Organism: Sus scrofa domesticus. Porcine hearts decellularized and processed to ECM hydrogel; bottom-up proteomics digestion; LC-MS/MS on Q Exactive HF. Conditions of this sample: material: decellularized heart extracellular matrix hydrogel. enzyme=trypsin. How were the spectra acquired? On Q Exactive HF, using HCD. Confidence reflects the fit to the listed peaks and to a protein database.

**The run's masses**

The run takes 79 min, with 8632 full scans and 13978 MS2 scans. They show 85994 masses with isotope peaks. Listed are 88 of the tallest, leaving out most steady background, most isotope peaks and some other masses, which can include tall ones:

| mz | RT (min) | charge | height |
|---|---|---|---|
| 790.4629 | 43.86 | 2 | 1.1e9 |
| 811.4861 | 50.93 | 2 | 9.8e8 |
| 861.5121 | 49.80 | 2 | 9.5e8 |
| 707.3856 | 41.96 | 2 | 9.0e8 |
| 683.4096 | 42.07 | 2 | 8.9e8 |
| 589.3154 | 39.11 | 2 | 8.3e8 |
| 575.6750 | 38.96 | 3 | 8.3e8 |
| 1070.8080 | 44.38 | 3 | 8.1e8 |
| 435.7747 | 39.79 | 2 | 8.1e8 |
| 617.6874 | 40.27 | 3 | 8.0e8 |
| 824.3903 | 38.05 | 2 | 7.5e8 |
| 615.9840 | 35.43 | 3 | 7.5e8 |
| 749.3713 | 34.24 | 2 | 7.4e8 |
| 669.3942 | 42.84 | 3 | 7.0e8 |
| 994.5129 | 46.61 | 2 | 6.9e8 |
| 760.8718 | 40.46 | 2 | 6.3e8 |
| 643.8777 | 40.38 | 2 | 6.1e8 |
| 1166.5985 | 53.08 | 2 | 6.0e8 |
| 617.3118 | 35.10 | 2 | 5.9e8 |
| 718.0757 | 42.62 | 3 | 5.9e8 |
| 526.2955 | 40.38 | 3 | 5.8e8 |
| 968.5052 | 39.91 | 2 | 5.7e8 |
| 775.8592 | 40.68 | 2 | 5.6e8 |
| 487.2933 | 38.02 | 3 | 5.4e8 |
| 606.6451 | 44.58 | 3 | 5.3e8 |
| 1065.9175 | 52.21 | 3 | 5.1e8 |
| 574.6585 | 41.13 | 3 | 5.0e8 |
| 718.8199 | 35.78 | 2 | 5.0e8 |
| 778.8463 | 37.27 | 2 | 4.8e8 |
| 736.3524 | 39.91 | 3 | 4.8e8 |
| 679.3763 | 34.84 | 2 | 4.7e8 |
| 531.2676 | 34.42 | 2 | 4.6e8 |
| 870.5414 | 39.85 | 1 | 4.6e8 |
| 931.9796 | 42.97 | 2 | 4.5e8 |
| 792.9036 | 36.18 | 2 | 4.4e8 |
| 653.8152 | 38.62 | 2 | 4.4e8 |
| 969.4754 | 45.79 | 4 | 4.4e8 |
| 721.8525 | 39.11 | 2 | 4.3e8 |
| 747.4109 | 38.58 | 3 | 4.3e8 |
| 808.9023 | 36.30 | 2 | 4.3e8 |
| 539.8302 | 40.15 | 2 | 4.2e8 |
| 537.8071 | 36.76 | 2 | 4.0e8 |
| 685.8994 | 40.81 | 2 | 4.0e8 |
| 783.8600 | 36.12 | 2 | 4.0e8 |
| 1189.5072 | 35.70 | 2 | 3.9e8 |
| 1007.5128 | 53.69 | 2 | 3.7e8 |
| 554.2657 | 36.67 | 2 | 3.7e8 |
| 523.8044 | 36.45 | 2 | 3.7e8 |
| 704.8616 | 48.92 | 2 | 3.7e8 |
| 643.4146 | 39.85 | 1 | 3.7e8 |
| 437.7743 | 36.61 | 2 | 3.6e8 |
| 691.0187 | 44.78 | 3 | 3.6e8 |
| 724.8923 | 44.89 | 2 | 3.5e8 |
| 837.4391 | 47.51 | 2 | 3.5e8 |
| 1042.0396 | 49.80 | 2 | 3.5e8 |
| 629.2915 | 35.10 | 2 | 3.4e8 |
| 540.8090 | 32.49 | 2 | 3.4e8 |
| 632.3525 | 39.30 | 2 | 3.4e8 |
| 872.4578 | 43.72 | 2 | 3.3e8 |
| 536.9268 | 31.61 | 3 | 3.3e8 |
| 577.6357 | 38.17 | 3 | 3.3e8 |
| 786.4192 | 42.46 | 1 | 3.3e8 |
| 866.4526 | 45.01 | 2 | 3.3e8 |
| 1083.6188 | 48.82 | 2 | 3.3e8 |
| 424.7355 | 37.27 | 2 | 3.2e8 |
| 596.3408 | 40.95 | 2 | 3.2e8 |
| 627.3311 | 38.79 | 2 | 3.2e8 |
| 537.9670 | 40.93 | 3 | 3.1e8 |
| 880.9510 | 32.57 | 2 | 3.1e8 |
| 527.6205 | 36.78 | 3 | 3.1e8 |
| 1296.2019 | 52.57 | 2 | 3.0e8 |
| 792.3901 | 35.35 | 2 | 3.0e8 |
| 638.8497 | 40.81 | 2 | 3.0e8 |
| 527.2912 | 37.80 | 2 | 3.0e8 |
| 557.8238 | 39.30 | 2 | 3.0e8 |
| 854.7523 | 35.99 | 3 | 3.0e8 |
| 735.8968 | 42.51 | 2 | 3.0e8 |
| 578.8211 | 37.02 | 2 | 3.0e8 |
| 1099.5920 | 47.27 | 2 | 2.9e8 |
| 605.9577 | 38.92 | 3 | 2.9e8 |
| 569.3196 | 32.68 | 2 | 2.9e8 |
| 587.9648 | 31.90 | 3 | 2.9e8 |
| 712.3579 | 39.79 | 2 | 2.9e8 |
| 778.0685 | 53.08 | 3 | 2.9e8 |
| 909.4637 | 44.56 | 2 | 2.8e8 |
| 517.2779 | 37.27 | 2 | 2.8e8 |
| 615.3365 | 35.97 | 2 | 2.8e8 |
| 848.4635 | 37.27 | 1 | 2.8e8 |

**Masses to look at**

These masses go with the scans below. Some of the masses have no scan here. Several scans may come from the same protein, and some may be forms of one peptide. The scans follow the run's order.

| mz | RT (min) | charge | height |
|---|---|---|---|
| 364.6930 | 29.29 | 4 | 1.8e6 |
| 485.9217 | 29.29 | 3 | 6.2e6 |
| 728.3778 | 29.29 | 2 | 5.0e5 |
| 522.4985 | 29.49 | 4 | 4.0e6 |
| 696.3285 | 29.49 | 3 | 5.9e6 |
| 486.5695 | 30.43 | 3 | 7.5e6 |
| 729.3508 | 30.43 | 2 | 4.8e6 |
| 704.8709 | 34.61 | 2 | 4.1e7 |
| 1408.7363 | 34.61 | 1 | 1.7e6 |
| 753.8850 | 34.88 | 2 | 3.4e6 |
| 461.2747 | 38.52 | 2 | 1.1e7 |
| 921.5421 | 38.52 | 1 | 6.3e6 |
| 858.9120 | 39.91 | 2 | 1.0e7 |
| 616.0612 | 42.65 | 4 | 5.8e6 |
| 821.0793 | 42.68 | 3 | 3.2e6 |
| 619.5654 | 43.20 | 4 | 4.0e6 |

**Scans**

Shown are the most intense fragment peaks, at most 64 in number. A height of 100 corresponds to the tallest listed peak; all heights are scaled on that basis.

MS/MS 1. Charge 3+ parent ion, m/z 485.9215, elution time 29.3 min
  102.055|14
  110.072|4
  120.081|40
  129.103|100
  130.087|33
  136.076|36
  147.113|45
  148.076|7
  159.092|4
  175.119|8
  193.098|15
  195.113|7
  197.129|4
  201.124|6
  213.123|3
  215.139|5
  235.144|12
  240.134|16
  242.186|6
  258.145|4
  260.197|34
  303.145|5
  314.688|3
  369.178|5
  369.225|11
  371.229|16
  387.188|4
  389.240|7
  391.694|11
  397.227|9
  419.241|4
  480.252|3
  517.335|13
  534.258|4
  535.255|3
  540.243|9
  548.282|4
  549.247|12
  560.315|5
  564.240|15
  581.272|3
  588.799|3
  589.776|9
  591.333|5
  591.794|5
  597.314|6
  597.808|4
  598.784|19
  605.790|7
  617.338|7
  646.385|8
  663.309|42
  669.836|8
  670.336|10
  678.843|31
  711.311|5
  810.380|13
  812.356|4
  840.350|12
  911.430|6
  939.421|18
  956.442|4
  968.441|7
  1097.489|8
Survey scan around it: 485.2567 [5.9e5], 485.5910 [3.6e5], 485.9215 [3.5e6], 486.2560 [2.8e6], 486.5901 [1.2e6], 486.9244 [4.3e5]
Fragment matches:
m/z 147.113: y1
m/z 260.197: y2
m/z 389.240: y3
m/z 517.335: y4
m/z 646.385: y5
m/z 397.227: y6++
m/z 597.314: y9++
m/z 678.843: y10++
m/z 419.241: b3
m/z 548.282: b4
m/z 663.309: b5
m/z 810.380: b6
m/z 939.421: b7
m/z 534.258: b8++
m/z 598.784: b9++
m/z 129.103: y1-H2O
m/z 130.087: y1-NH3
m/z 242.186: y2-H2O
m/z 371.229: y3-H2O
m/z 314.688: y5-H2O++
m/z 588.799: y9-NH3++
m/z 669.836: y10-H2O++
m/z 670.336: y10-NH3++
m/z 589.776: b9-H2O++
m/z 235.144: a2
m/z 911.430: a7
m/z 240.134: EK-H2O internal
m/z 258.145: EK internal
m/z 369.178: EKE-H2O internal
m/z 387.188: EKE internal
m/z 564.240: YRED internal
m/z 102.055: immonium E
m/z 120.081: immonium F
m/z 136.076: immonium Y
Candidate: VYREDFEKEIK
Assignment confidence: almost certain, 99%
Other contenders: nothing close

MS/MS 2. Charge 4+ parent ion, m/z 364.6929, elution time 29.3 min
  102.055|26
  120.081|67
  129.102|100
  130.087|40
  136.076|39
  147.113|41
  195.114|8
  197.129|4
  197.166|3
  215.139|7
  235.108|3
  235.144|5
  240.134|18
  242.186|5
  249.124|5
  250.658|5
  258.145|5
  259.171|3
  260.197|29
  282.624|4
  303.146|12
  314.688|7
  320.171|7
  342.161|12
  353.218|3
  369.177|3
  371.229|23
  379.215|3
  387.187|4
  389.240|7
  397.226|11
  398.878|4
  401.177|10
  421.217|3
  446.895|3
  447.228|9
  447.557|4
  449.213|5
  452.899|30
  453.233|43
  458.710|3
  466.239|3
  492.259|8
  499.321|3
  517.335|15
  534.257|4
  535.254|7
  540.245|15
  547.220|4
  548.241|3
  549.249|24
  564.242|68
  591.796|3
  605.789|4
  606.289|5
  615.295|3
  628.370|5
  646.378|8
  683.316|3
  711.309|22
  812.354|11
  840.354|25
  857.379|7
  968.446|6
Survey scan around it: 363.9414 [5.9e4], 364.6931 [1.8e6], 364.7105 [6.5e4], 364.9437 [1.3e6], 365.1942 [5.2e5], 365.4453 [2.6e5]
The same neutral mass as scan 1, at another charge and at about the same time. Shared peaks include that scan's b8++, y1, y2, y3, y4, y5 and y6++.
Fragment matches:
m/z 147.113: y1
m/z 260.197: y2
m/z 389.240: y3
m/z 517.335: y4
m/z 259.171: y4++
m/z 646.378: y5
m/z 397.226: y6++
m/z 452.899: y10+++
m/z 534.257: b8++
m/z 129.102: y1-H2O
m/z 130.087: y1-NH3
m/z 242.186: y2-H2O
m/z 371.229: y3-H2O
m/z 499.321: y4-H2O
m/z 250.658: y4-NH3++
m/z 628.370: y5-H2O
m/z 314.688: y5-H2O++
m/z 235.144: a2
m/z 369.177: EKE-H2O internal
m/z 387.187: EKE internal
m/z 401.177: RED internal
m/z 449.213: YRE internal
m/z 564.242: YRED internal
m/z 102.055: immonium E
m/z 120.081: immonium F
m/z 136.076: immonium Y
m/z 453.233: y10+++ 13C
Candidate: VYREDFEKEIK
Assignment confidence: almost certain, 99%
Other contenders: nothing close

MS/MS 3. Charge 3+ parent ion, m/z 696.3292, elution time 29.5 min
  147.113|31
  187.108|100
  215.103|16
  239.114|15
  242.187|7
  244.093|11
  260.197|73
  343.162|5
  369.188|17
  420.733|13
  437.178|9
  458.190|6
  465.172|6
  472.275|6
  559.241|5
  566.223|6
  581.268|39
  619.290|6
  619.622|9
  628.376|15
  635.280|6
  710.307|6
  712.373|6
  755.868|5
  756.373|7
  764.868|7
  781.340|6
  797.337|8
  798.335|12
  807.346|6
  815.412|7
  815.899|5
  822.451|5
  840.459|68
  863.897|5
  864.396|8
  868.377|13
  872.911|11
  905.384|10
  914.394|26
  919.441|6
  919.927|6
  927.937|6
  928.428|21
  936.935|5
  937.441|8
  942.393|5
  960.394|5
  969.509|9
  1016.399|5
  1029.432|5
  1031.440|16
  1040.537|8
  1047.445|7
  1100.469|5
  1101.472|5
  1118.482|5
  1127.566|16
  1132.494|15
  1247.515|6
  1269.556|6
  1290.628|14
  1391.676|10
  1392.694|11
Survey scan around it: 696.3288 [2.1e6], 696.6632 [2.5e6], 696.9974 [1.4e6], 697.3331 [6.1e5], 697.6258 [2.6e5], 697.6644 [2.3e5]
Fragment matches:
m/z 147.113: y1
m/z 260.197: y2
m/z 472.275: y4
m/z 628.376: y5
m/z 840.459: y7
m/z 420.733: y7++
m/z 969.509: y8
m/z 1040.537: y9
m/z 1127.566: y10
m/z 1290.628: y11
m/z 1391.676: y12
m/z 764.868: y13++
m/z 815.412: y14++
m/z 872.911: y15++
m/z 936.935: y16++
m/z 215.103: b2
m/z 343.162: b3
m/z 458.190: b4
m/z 559.241: b5
m/z 797.337: b7
m/z 960.394: b8
m/z 1047.445: b9
m/z 1118.482: b10
m/z 1247.515: b11
m/z 914.394: b16++
m/z 242.187: y2-H2O
m/z 822.451: y7-H2O
m/z 755.868: y13-H2O++
m/z 756.373: y13-NH3++
m/z 863.897: y15-H2O++
m/z 864.396: y15-NH3++
m/z 927.937: y16-H2O++
m/z 928.428: y16-NH3++
m/z 942.393: b8-H2O
m/z 1029.432: b9-H2O
m/z 1100.469: b10-H2O
m/z 905.384: b16-H2O++
m/z 187.108: a2
m/z 239.114: TH internal
m/z 244.093: QD internal
m/z 369.188: PDR internal
m/z 581.268: PDRPD internal
m/z 937.441: y16++ 13C
m/z 1101.472: b10-H2O 13C
Candidate: DVQDTHTYSAEPDRPDIK
Assignment confidence: almost certain, 99%
Other contenders: nothing close

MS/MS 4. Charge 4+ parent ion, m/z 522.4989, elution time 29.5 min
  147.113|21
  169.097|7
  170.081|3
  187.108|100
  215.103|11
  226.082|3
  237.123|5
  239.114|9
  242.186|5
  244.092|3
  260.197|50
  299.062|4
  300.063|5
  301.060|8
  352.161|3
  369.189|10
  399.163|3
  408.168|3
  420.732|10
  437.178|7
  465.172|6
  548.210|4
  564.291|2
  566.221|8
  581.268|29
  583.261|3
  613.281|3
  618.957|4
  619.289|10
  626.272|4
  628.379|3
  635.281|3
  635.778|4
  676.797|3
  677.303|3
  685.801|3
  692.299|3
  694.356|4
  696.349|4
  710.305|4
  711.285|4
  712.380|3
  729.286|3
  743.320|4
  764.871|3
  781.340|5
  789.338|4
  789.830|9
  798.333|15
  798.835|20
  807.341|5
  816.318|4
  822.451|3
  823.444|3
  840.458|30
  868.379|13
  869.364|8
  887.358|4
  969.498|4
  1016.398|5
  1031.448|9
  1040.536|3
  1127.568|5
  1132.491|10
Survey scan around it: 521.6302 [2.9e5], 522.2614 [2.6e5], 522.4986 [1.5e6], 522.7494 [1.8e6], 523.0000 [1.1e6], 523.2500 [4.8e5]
The same neutral mass as scan 3, in a different charge state and at about the same time. The peaks in common include that scan's y2, y5, y7, y7++, y8, y9, y10 and y13++.
Fragment matches:
m/z 147.113: y1
m/z 260.197: y2
m/z 628.379: y5
m/z 840.458: y7
m/z 420.732: y7++
m/z 969.498: y8
m/z 1040.536: y9
m/z 1127.568: y10
m/z 564.291: y10++
m/z 696.349: y12++
m/z 764.871: y13++
m/z 215.103: b2
m/z 242.186: y2-H2O
m/z 822.451: y7-H2O
m/z 187.108: a2
m/z 239.114: TH internal
m/z 244.092: QD internal
m/z 369.189: PDR internal
m/z 581.268: PDRPD internal
m/z 694.356: PDRPDI internal
Candidate: DVQDTHTYSAEPDRPDIK
Assignment confidence: almost certain, 99%
Other contenders: nothing close

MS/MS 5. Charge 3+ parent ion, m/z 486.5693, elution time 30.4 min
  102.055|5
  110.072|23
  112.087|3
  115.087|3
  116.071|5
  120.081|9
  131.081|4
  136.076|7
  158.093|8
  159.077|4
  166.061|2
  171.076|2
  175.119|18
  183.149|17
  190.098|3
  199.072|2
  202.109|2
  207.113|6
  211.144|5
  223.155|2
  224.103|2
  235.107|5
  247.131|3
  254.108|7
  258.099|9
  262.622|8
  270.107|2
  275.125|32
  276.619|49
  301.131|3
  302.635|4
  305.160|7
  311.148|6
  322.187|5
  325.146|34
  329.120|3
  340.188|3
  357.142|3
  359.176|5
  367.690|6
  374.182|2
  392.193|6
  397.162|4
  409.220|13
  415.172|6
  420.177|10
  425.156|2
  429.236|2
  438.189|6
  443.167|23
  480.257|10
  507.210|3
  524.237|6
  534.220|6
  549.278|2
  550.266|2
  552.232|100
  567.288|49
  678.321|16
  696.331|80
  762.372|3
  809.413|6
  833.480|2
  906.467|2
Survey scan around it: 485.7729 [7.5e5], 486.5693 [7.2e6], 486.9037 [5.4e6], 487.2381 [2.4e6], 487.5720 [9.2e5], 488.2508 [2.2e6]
Fragment matches:
m/z 175.119: y1
m/z 322.187: y2
m/z 409.220: y3
m/z 480.257: y4
m/z 567.288: y5
m/z 696.331: y6
m/z 809.413: y7
m/z 906.467: y8
m/z 275.125: b2
m/z 438.189: b3
m/z 552.232: b4
m/z 276.619: b4++
m/z 325.146: b5++
m/z 762.372: b6
m/z 158.093: y1-NH3
m/z 305.160: y2-NH3
m/z 392.193: y3-NH3
m/z 549.278: y5-H2O
m/z 550.266: y5-NH3
m/z 678.321: y6-H2O
m/z 420.177: b3-H2O
m/z 534.220: b4-H2O
m/z 247.131: a2
m/z 524.237: a4
m/z 131.081: SA-CO internal
m/z 159.077: SA internal
m/z 183.149: PL-CO internal
m/z 207.113: SF-CO internal
m/z 211.144: PL internal
m/z 235.107: SF internal
m/z 301.131: HY internal
m/z 340.188: PLE internal
m/z 415.172: HYN internal
m/z 102.055: immonium E
m/z 110.072: immonium H
m/z 112.087: immonium R-NH3
m/z 120.081: immonium F
m/z 136.076: immonium Y
Candidate: HHYNPLESASFR
Assignment confidence: almost certain, 99%
Other contenders: nothing close

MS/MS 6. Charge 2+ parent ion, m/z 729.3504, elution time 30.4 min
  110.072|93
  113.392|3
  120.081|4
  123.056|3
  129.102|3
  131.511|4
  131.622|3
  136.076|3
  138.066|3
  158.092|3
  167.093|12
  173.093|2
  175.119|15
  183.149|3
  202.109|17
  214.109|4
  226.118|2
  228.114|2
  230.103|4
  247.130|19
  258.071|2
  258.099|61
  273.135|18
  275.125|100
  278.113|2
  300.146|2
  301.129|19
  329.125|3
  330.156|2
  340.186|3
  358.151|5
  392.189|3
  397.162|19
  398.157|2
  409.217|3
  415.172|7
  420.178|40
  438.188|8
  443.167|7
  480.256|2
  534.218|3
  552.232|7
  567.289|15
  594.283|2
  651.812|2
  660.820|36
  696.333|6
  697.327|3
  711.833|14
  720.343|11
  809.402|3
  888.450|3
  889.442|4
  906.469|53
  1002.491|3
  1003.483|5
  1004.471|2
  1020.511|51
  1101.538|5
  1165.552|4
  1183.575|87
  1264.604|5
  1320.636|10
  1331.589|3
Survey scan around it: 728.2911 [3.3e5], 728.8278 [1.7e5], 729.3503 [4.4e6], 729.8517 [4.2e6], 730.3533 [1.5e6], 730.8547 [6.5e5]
Same neutral mass as scan 5, at another charge and at about the same time. The peaks in common include that scan's b3, b4, y1, y3, y4, y5, y6 and y8.
Fragment matches:
m/z 175.119: y1
m/z 409.217: y3
m/z 480.256: y4
m/z 567.289: y5
m/z 696.333: y6
m/z 906.469: y8
m/z 1020.511: y9
m/z 1183.575: y10
m/z 1320.636: y11
m/z 660.820: y11++
m/z 275.125: b2
m/z 438.188: b3
m/z 552.232: b4
m/z 158.092: y1-NH3
m/z 392.189: y3-NH3
m/z 888.450: y8-H2O
m/z 889.442: y8-NH3
m/z 1003.483: y9-NH3
m/z 651.812: y11-H2O++
m/z 420.178: b3-H2O
m/z 534.218: b4-H2O
m/z 247.130: a2
m/z 720.343: precursor-H2O++
m/z 273.135: HY-CO internal
m/z 278.113: YN internal
m/z 301.129: HY internal
m/z 340.186: PLE internal
m/z 415.172: HYN internal
m/z 110.072: immonium H
m/z 120.081: immonium F
m/z 136.076: immonium Y
Candidate: HHYNPLESASFR
Assignment confidence: almost certain, 99%
Other contenders: nothing close

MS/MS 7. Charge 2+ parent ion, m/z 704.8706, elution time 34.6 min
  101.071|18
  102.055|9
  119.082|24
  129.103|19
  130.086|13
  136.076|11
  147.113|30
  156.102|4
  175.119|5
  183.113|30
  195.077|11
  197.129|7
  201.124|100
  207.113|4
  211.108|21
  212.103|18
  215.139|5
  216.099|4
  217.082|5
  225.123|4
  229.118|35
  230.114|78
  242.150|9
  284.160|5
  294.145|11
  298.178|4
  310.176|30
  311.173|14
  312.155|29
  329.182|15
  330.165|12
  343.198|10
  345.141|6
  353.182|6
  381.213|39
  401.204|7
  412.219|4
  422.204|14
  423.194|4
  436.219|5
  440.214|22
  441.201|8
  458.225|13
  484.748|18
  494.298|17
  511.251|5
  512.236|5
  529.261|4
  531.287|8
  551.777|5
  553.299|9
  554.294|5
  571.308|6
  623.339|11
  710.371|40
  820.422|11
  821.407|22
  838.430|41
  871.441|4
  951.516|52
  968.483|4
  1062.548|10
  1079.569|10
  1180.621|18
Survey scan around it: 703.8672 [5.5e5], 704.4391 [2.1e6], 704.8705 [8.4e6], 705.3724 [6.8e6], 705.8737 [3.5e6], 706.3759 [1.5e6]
Fragment matches:
m/z 147.113: y1
m/z 310.176: y2
m/z 381.213: y3
m/z 494.298: y4
m/z 623.339: y5
m/z 710.371: y6
m/z 838.430: y7
m/z 951.516: y8
m/z 1079.569: y9
m/z 1180.621: y10
m/z 229.118: b2
m/z 330.165: b3
m/z 458.225: b4
m/z 571.308: b5
m/z 129.103: y1-H2O
m/z 130.086: y1-NH3
m/z 820.422: y7-H2O
m/z 821.407: y7-NH3
m/z 1062.548: y9-NH3
m/z 531.287: y9-H2O++
m/z 211.108: b2-H2O
m/z 312.155: b3-H2O
m/z 440.214: b4-H2O
m/z 441.201: b4-NH3
m/z 553.299: b5-H2O
m/z 102.055: a1
m/z 201.124: a2
m/z 212.103: TQ-H2O internal
m/z 216.099: QS internal
m/z 217.082: SE internal
m/z 230.114: TQ internal
m/z 242.150: QL internal
m/z 311.173: VTQ-H2O internal
m/z 329.182: VTQ internal
m/z 343.198: TQL internal
m/z 345.141: QSE internal
m/z 401.204: SEIA internal
m/z 101.071: immonium Q
m/z 136.076: immonium Y
Candidate: EVTQLQSEIAYK
Assignment confidence: almost certain, 99%
Other contenders: nothing close

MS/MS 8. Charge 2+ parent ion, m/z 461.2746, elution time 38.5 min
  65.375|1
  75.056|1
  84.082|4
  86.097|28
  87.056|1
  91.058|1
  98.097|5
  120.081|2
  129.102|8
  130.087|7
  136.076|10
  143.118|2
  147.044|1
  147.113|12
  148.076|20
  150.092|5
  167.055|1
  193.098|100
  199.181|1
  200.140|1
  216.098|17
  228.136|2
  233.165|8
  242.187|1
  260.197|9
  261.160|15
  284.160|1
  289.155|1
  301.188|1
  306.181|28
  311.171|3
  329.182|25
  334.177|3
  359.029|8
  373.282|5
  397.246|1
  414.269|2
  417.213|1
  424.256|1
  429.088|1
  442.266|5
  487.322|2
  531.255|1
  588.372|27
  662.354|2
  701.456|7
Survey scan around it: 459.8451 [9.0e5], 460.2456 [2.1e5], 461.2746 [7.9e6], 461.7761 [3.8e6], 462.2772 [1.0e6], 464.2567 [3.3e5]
Fragment matches:
m/z 147.113: y1
m/z 260.197: y2
m/z 373.282: y3
m/z 487.322: y4
m/z 588.372: y5
m/z 701.456: y6
m/z 334.177: b2
m/z 662.354: b5
m/z 129.102: y1-H2O
m/z 130.087: y1-NH3
m/z 242.187: y2-H2O
m/z 417.213: b3-H2O
m/z 531.255: b4-H2O
m/z 193.098: a1
m/z 306.181: a2
m/z 200.140: NL-CO internal
m/z 216.098: TN internal
m/z 228.136: NL internal
m/z 311.171: ITN-H2O internal
m/z 329.182: ITN internal
m/z 442.266: ITNL internal
m/z 84.082: immonium K-NH3
m/z 86.097: immonium L/I
m/z 87.056: immonium N
m/z 136.076: immonium Y
Candidate: [Carbamidomethyl]-YITNLLK
Assignment confidence: highly likely, 85%
Other contenders: nothing close

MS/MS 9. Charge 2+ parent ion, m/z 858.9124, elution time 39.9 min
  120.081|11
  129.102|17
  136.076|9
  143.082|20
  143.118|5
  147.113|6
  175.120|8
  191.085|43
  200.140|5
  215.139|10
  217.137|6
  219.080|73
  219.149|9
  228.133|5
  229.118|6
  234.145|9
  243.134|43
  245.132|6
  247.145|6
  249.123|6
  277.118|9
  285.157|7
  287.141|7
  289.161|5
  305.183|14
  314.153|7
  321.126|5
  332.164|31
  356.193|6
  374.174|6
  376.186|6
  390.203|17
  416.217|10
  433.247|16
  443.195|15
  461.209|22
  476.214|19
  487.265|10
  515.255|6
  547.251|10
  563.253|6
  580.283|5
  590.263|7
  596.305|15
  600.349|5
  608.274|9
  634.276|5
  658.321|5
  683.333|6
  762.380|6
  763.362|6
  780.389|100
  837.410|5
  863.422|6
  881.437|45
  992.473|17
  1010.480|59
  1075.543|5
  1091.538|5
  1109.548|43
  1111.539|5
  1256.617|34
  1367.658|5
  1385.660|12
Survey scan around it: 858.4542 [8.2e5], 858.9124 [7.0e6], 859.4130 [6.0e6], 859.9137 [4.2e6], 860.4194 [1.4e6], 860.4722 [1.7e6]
Fragment matches:
m/z 147.113: y1
m/z 234.145: y2
m/z 305.183: y3
m/z 596.305: y5
m/z 683.333: y6
m/z 780.389: y7
m/z 881.437: y8
m/z 1010.480: y9
m/z 1109.548: y10
m/z 1256.617: y11
m/z 1385.660: y12
m/z 219.080: b2
m/z 332.164: b3
m/z 461.209: b4
m/z 608.274: b5
m/z 129.102: y1-H2O
m/z 416.217: y4-NH3
m/z 762.380: y7-H2O
m/z 763.362: y7-NH3
m/z 863.422: y8-H2O
m/z 992.473: y9-H2O
m/z 1091.538: y10-H2O
m/z 1367.658: y12-H2O
m/z 314.153: b3-H2O
m/z 443.195: b4-H2O
m/z 590.263: b5-H2O
m/z 191.085: a2
m/z 580.283: a5
m/z 215.139: LE-CO internal
m/z 217.137: ML-CO internal
m/z 219.149: FV-CO internal
m/z 229.118: VE internal
m/z 243.134: LE internal
m/z 245.132: ML internal
m/z 247.145: FV internal
m/z 249.123: EF-CO internal
m/z 277.118: EF internal
m/z 374.174: MLE internal
m/z 376.186: EFV internal
m/z 390.203: LEF internal
m/z 476.214: PSYQ internal
m/z 547.251: PSYQA internal
m/z 120.081: immonium F
m/z 136.076: immonium Y
Candidate: SMLEFVETPSYQASK
Assignment confidence: almost certain, 99%
Other contenders: nothing close

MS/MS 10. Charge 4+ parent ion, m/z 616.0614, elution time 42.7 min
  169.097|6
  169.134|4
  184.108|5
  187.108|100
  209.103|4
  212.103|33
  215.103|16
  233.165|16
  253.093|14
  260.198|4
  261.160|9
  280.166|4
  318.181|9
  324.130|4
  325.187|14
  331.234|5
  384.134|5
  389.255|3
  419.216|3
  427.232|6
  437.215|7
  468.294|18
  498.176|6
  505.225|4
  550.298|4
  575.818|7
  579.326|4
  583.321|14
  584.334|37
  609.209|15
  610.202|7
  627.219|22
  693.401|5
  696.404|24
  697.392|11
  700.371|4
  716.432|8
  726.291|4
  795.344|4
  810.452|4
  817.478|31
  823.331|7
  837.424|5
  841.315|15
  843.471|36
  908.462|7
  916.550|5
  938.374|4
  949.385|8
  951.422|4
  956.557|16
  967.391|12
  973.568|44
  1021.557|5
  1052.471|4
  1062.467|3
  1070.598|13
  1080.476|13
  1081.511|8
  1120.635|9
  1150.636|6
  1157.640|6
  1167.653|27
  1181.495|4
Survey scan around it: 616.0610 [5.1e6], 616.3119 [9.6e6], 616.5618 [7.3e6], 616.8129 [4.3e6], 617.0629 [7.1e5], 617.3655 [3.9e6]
Fragment matches:
m/z 260.198: y2
m/z 331.234: y3
m/z 468.294: y4
m/z 583.321: y5
m/z 696.404: y6
m/z 843.471: y7
m/z 956.557: y8
m/z 1070.598: y9
m/z 1167.653: y10
m/z 584.334: y10++
m/z 215.103: b2
m/z 726.291: b6
m/z 841.315: b7
m/z 938.374: b8
m/z 1181.495: b11
m/z 1150.636: y10-NH3
m/z 575.818: y10-NH3++
m/z 187.108: a2
m/z 184.108: PN-CO internal
m/z 209.103: HA internal
m/z 212.103: PN internal
m/z 233.165: LF-CO internal
m/z 253.093: HD internal
m/z 261.160: LF internal
m/z 324.130: DHA internal
m/z 325.187: LPN internal
m/z 384.134: MHD internal
m/z 437.215: LDHA internal
m/z 498.176: NMHD internal
m/z 700.371: PNLFLD internal
Candidate: DVENMHDPVSGLPNLFLDHALK
Assignment confidence: almost certain, 99%
Other contenders: nothing close

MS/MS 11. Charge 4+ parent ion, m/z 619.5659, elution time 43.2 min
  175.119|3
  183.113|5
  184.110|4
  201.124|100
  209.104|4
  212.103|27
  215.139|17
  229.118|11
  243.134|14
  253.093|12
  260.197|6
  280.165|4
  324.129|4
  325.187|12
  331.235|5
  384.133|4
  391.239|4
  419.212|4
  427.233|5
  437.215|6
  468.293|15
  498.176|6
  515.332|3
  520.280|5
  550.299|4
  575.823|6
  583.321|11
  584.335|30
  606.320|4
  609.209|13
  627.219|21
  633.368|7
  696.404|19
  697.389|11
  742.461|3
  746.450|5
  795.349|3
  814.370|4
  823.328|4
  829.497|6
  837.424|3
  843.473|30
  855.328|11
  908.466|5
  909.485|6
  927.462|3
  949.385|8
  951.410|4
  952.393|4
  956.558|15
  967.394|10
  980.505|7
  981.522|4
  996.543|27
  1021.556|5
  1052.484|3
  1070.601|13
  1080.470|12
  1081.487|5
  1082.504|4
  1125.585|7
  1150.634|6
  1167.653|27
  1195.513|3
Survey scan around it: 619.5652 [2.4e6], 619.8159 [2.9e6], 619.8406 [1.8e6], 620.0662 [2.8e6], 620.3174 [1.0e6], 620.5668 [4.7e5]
Fragment matches:
m/z 260.197: y2
m/z 331.235: y3
m/z 468.293: y4
m/z 583.321: y5
m/z 696.404: y6
m/z 843.473: y7
m/z 956.558: y8
m/z 1070.601: y9
m/z 1167.653: y10
m/z 584.335: y10++
m/z 229.118: b2
m/z 855.328: b7
m/z 952.393: b8
m/z 1195.513: b11
m/z 1150.634: y10-NH3
m/z 575.823: y10-NH3++
m/z 201.124: a2
m/z 184.110: PN-CO internal
m/z 209.104: HA internal
m/z 212.103: PN internal
m/z 253.093: HD internal
m/z 324.129: DHA internal
m/z 325.187: LPN internal
m/z 384.133: MHD internal
m/z 437.215: LDHA internal
m/z 498.176: NMHD internal
Candidate: DIENMHDPVSGLPNLFLDHALK
Assignment confidence: almost certain, 99%
Other contenders: nothing close
Looks chimeric with: IESYIIEMLK, charge 2, m/z 619.84; its peaks: b2 243.134, y3 391.239, y4 520.280, y5 633.368, y6 746.450, y8 996.543, y9 1125.585

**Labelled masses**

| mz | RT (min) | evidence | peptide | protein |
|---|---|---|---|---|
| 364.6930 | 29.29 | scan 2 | VYREDFEKEIK | Nebulette isoform 1 (A0A480EV78) |
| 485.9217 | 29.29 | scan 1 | VYREDFEKEIK | Nebulette isoform 1 (A0A480EV78) |
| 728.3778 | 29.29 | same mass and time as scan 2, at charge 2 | VYREDFEKEIK | Nebulette isoform 1 (A0A480EV78) |
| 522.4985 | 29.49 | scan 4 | DVQDTHTYSAEPDRPDIK | Nebulette isoform 1 (A0A480EV78) |
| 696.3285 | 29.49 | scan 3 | DVQDTHTYSAEPDRPDIK | Nebulette isoform 1 (A0A480EV78) |
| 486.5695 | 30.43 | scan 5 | HHYNPLESASFR | Nebulette isoform 1 (A0A480EV78) |
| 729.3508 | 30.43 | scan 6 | HHYNPLESASFR | Nebulette isoform 1 (A0A480EV78) |
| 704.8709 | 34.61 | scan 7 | EVTQLQSEIAYK | Nebulette isoform 1 (A0A480EV78) |
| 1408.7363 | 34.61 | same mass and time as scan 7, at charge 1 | EVTQLQSEIAYK | Nebulette isoform 1 (A0A480EV78) |
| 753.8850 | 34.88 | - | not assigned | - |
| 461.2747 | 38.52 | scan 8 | [Carbamidomethyl]-YITNLLK | Nebulette isoform 1 (A0A480EV78) |
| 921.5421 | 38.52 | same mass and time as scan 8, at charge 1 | [Carbamidomethyl]-YITNLLK | Nebulette isoform 1 (A0A480EV78) |
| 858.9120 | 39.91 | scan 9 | SMLEFVETPSYQASK | Nebulette isoform 1 (A0A480EV78) |
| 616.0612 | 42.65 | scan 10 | DVENMHDPVSGLPNLFLDHALK | Nebulette isoform 1 (A0A480EV78) |
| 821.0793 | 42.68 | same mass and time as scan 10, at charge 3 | DVENMHDPVSGLPNLFLDHALK | Nebulette isoform 1 (A0A480EV78) |
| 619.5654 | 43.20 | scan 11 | DIENMHDPVSGLPNLFLDHALK | a variant or close relative of Nebulette isoform 1 (A0A480EV78) |

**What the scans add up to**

- Scans 1, 2, 3, 4, 5, 6, 7, 8, 9, 10 and 11: 8 peptides of Nebulette isoform 1 (A0A480EV78) or of its close relatives.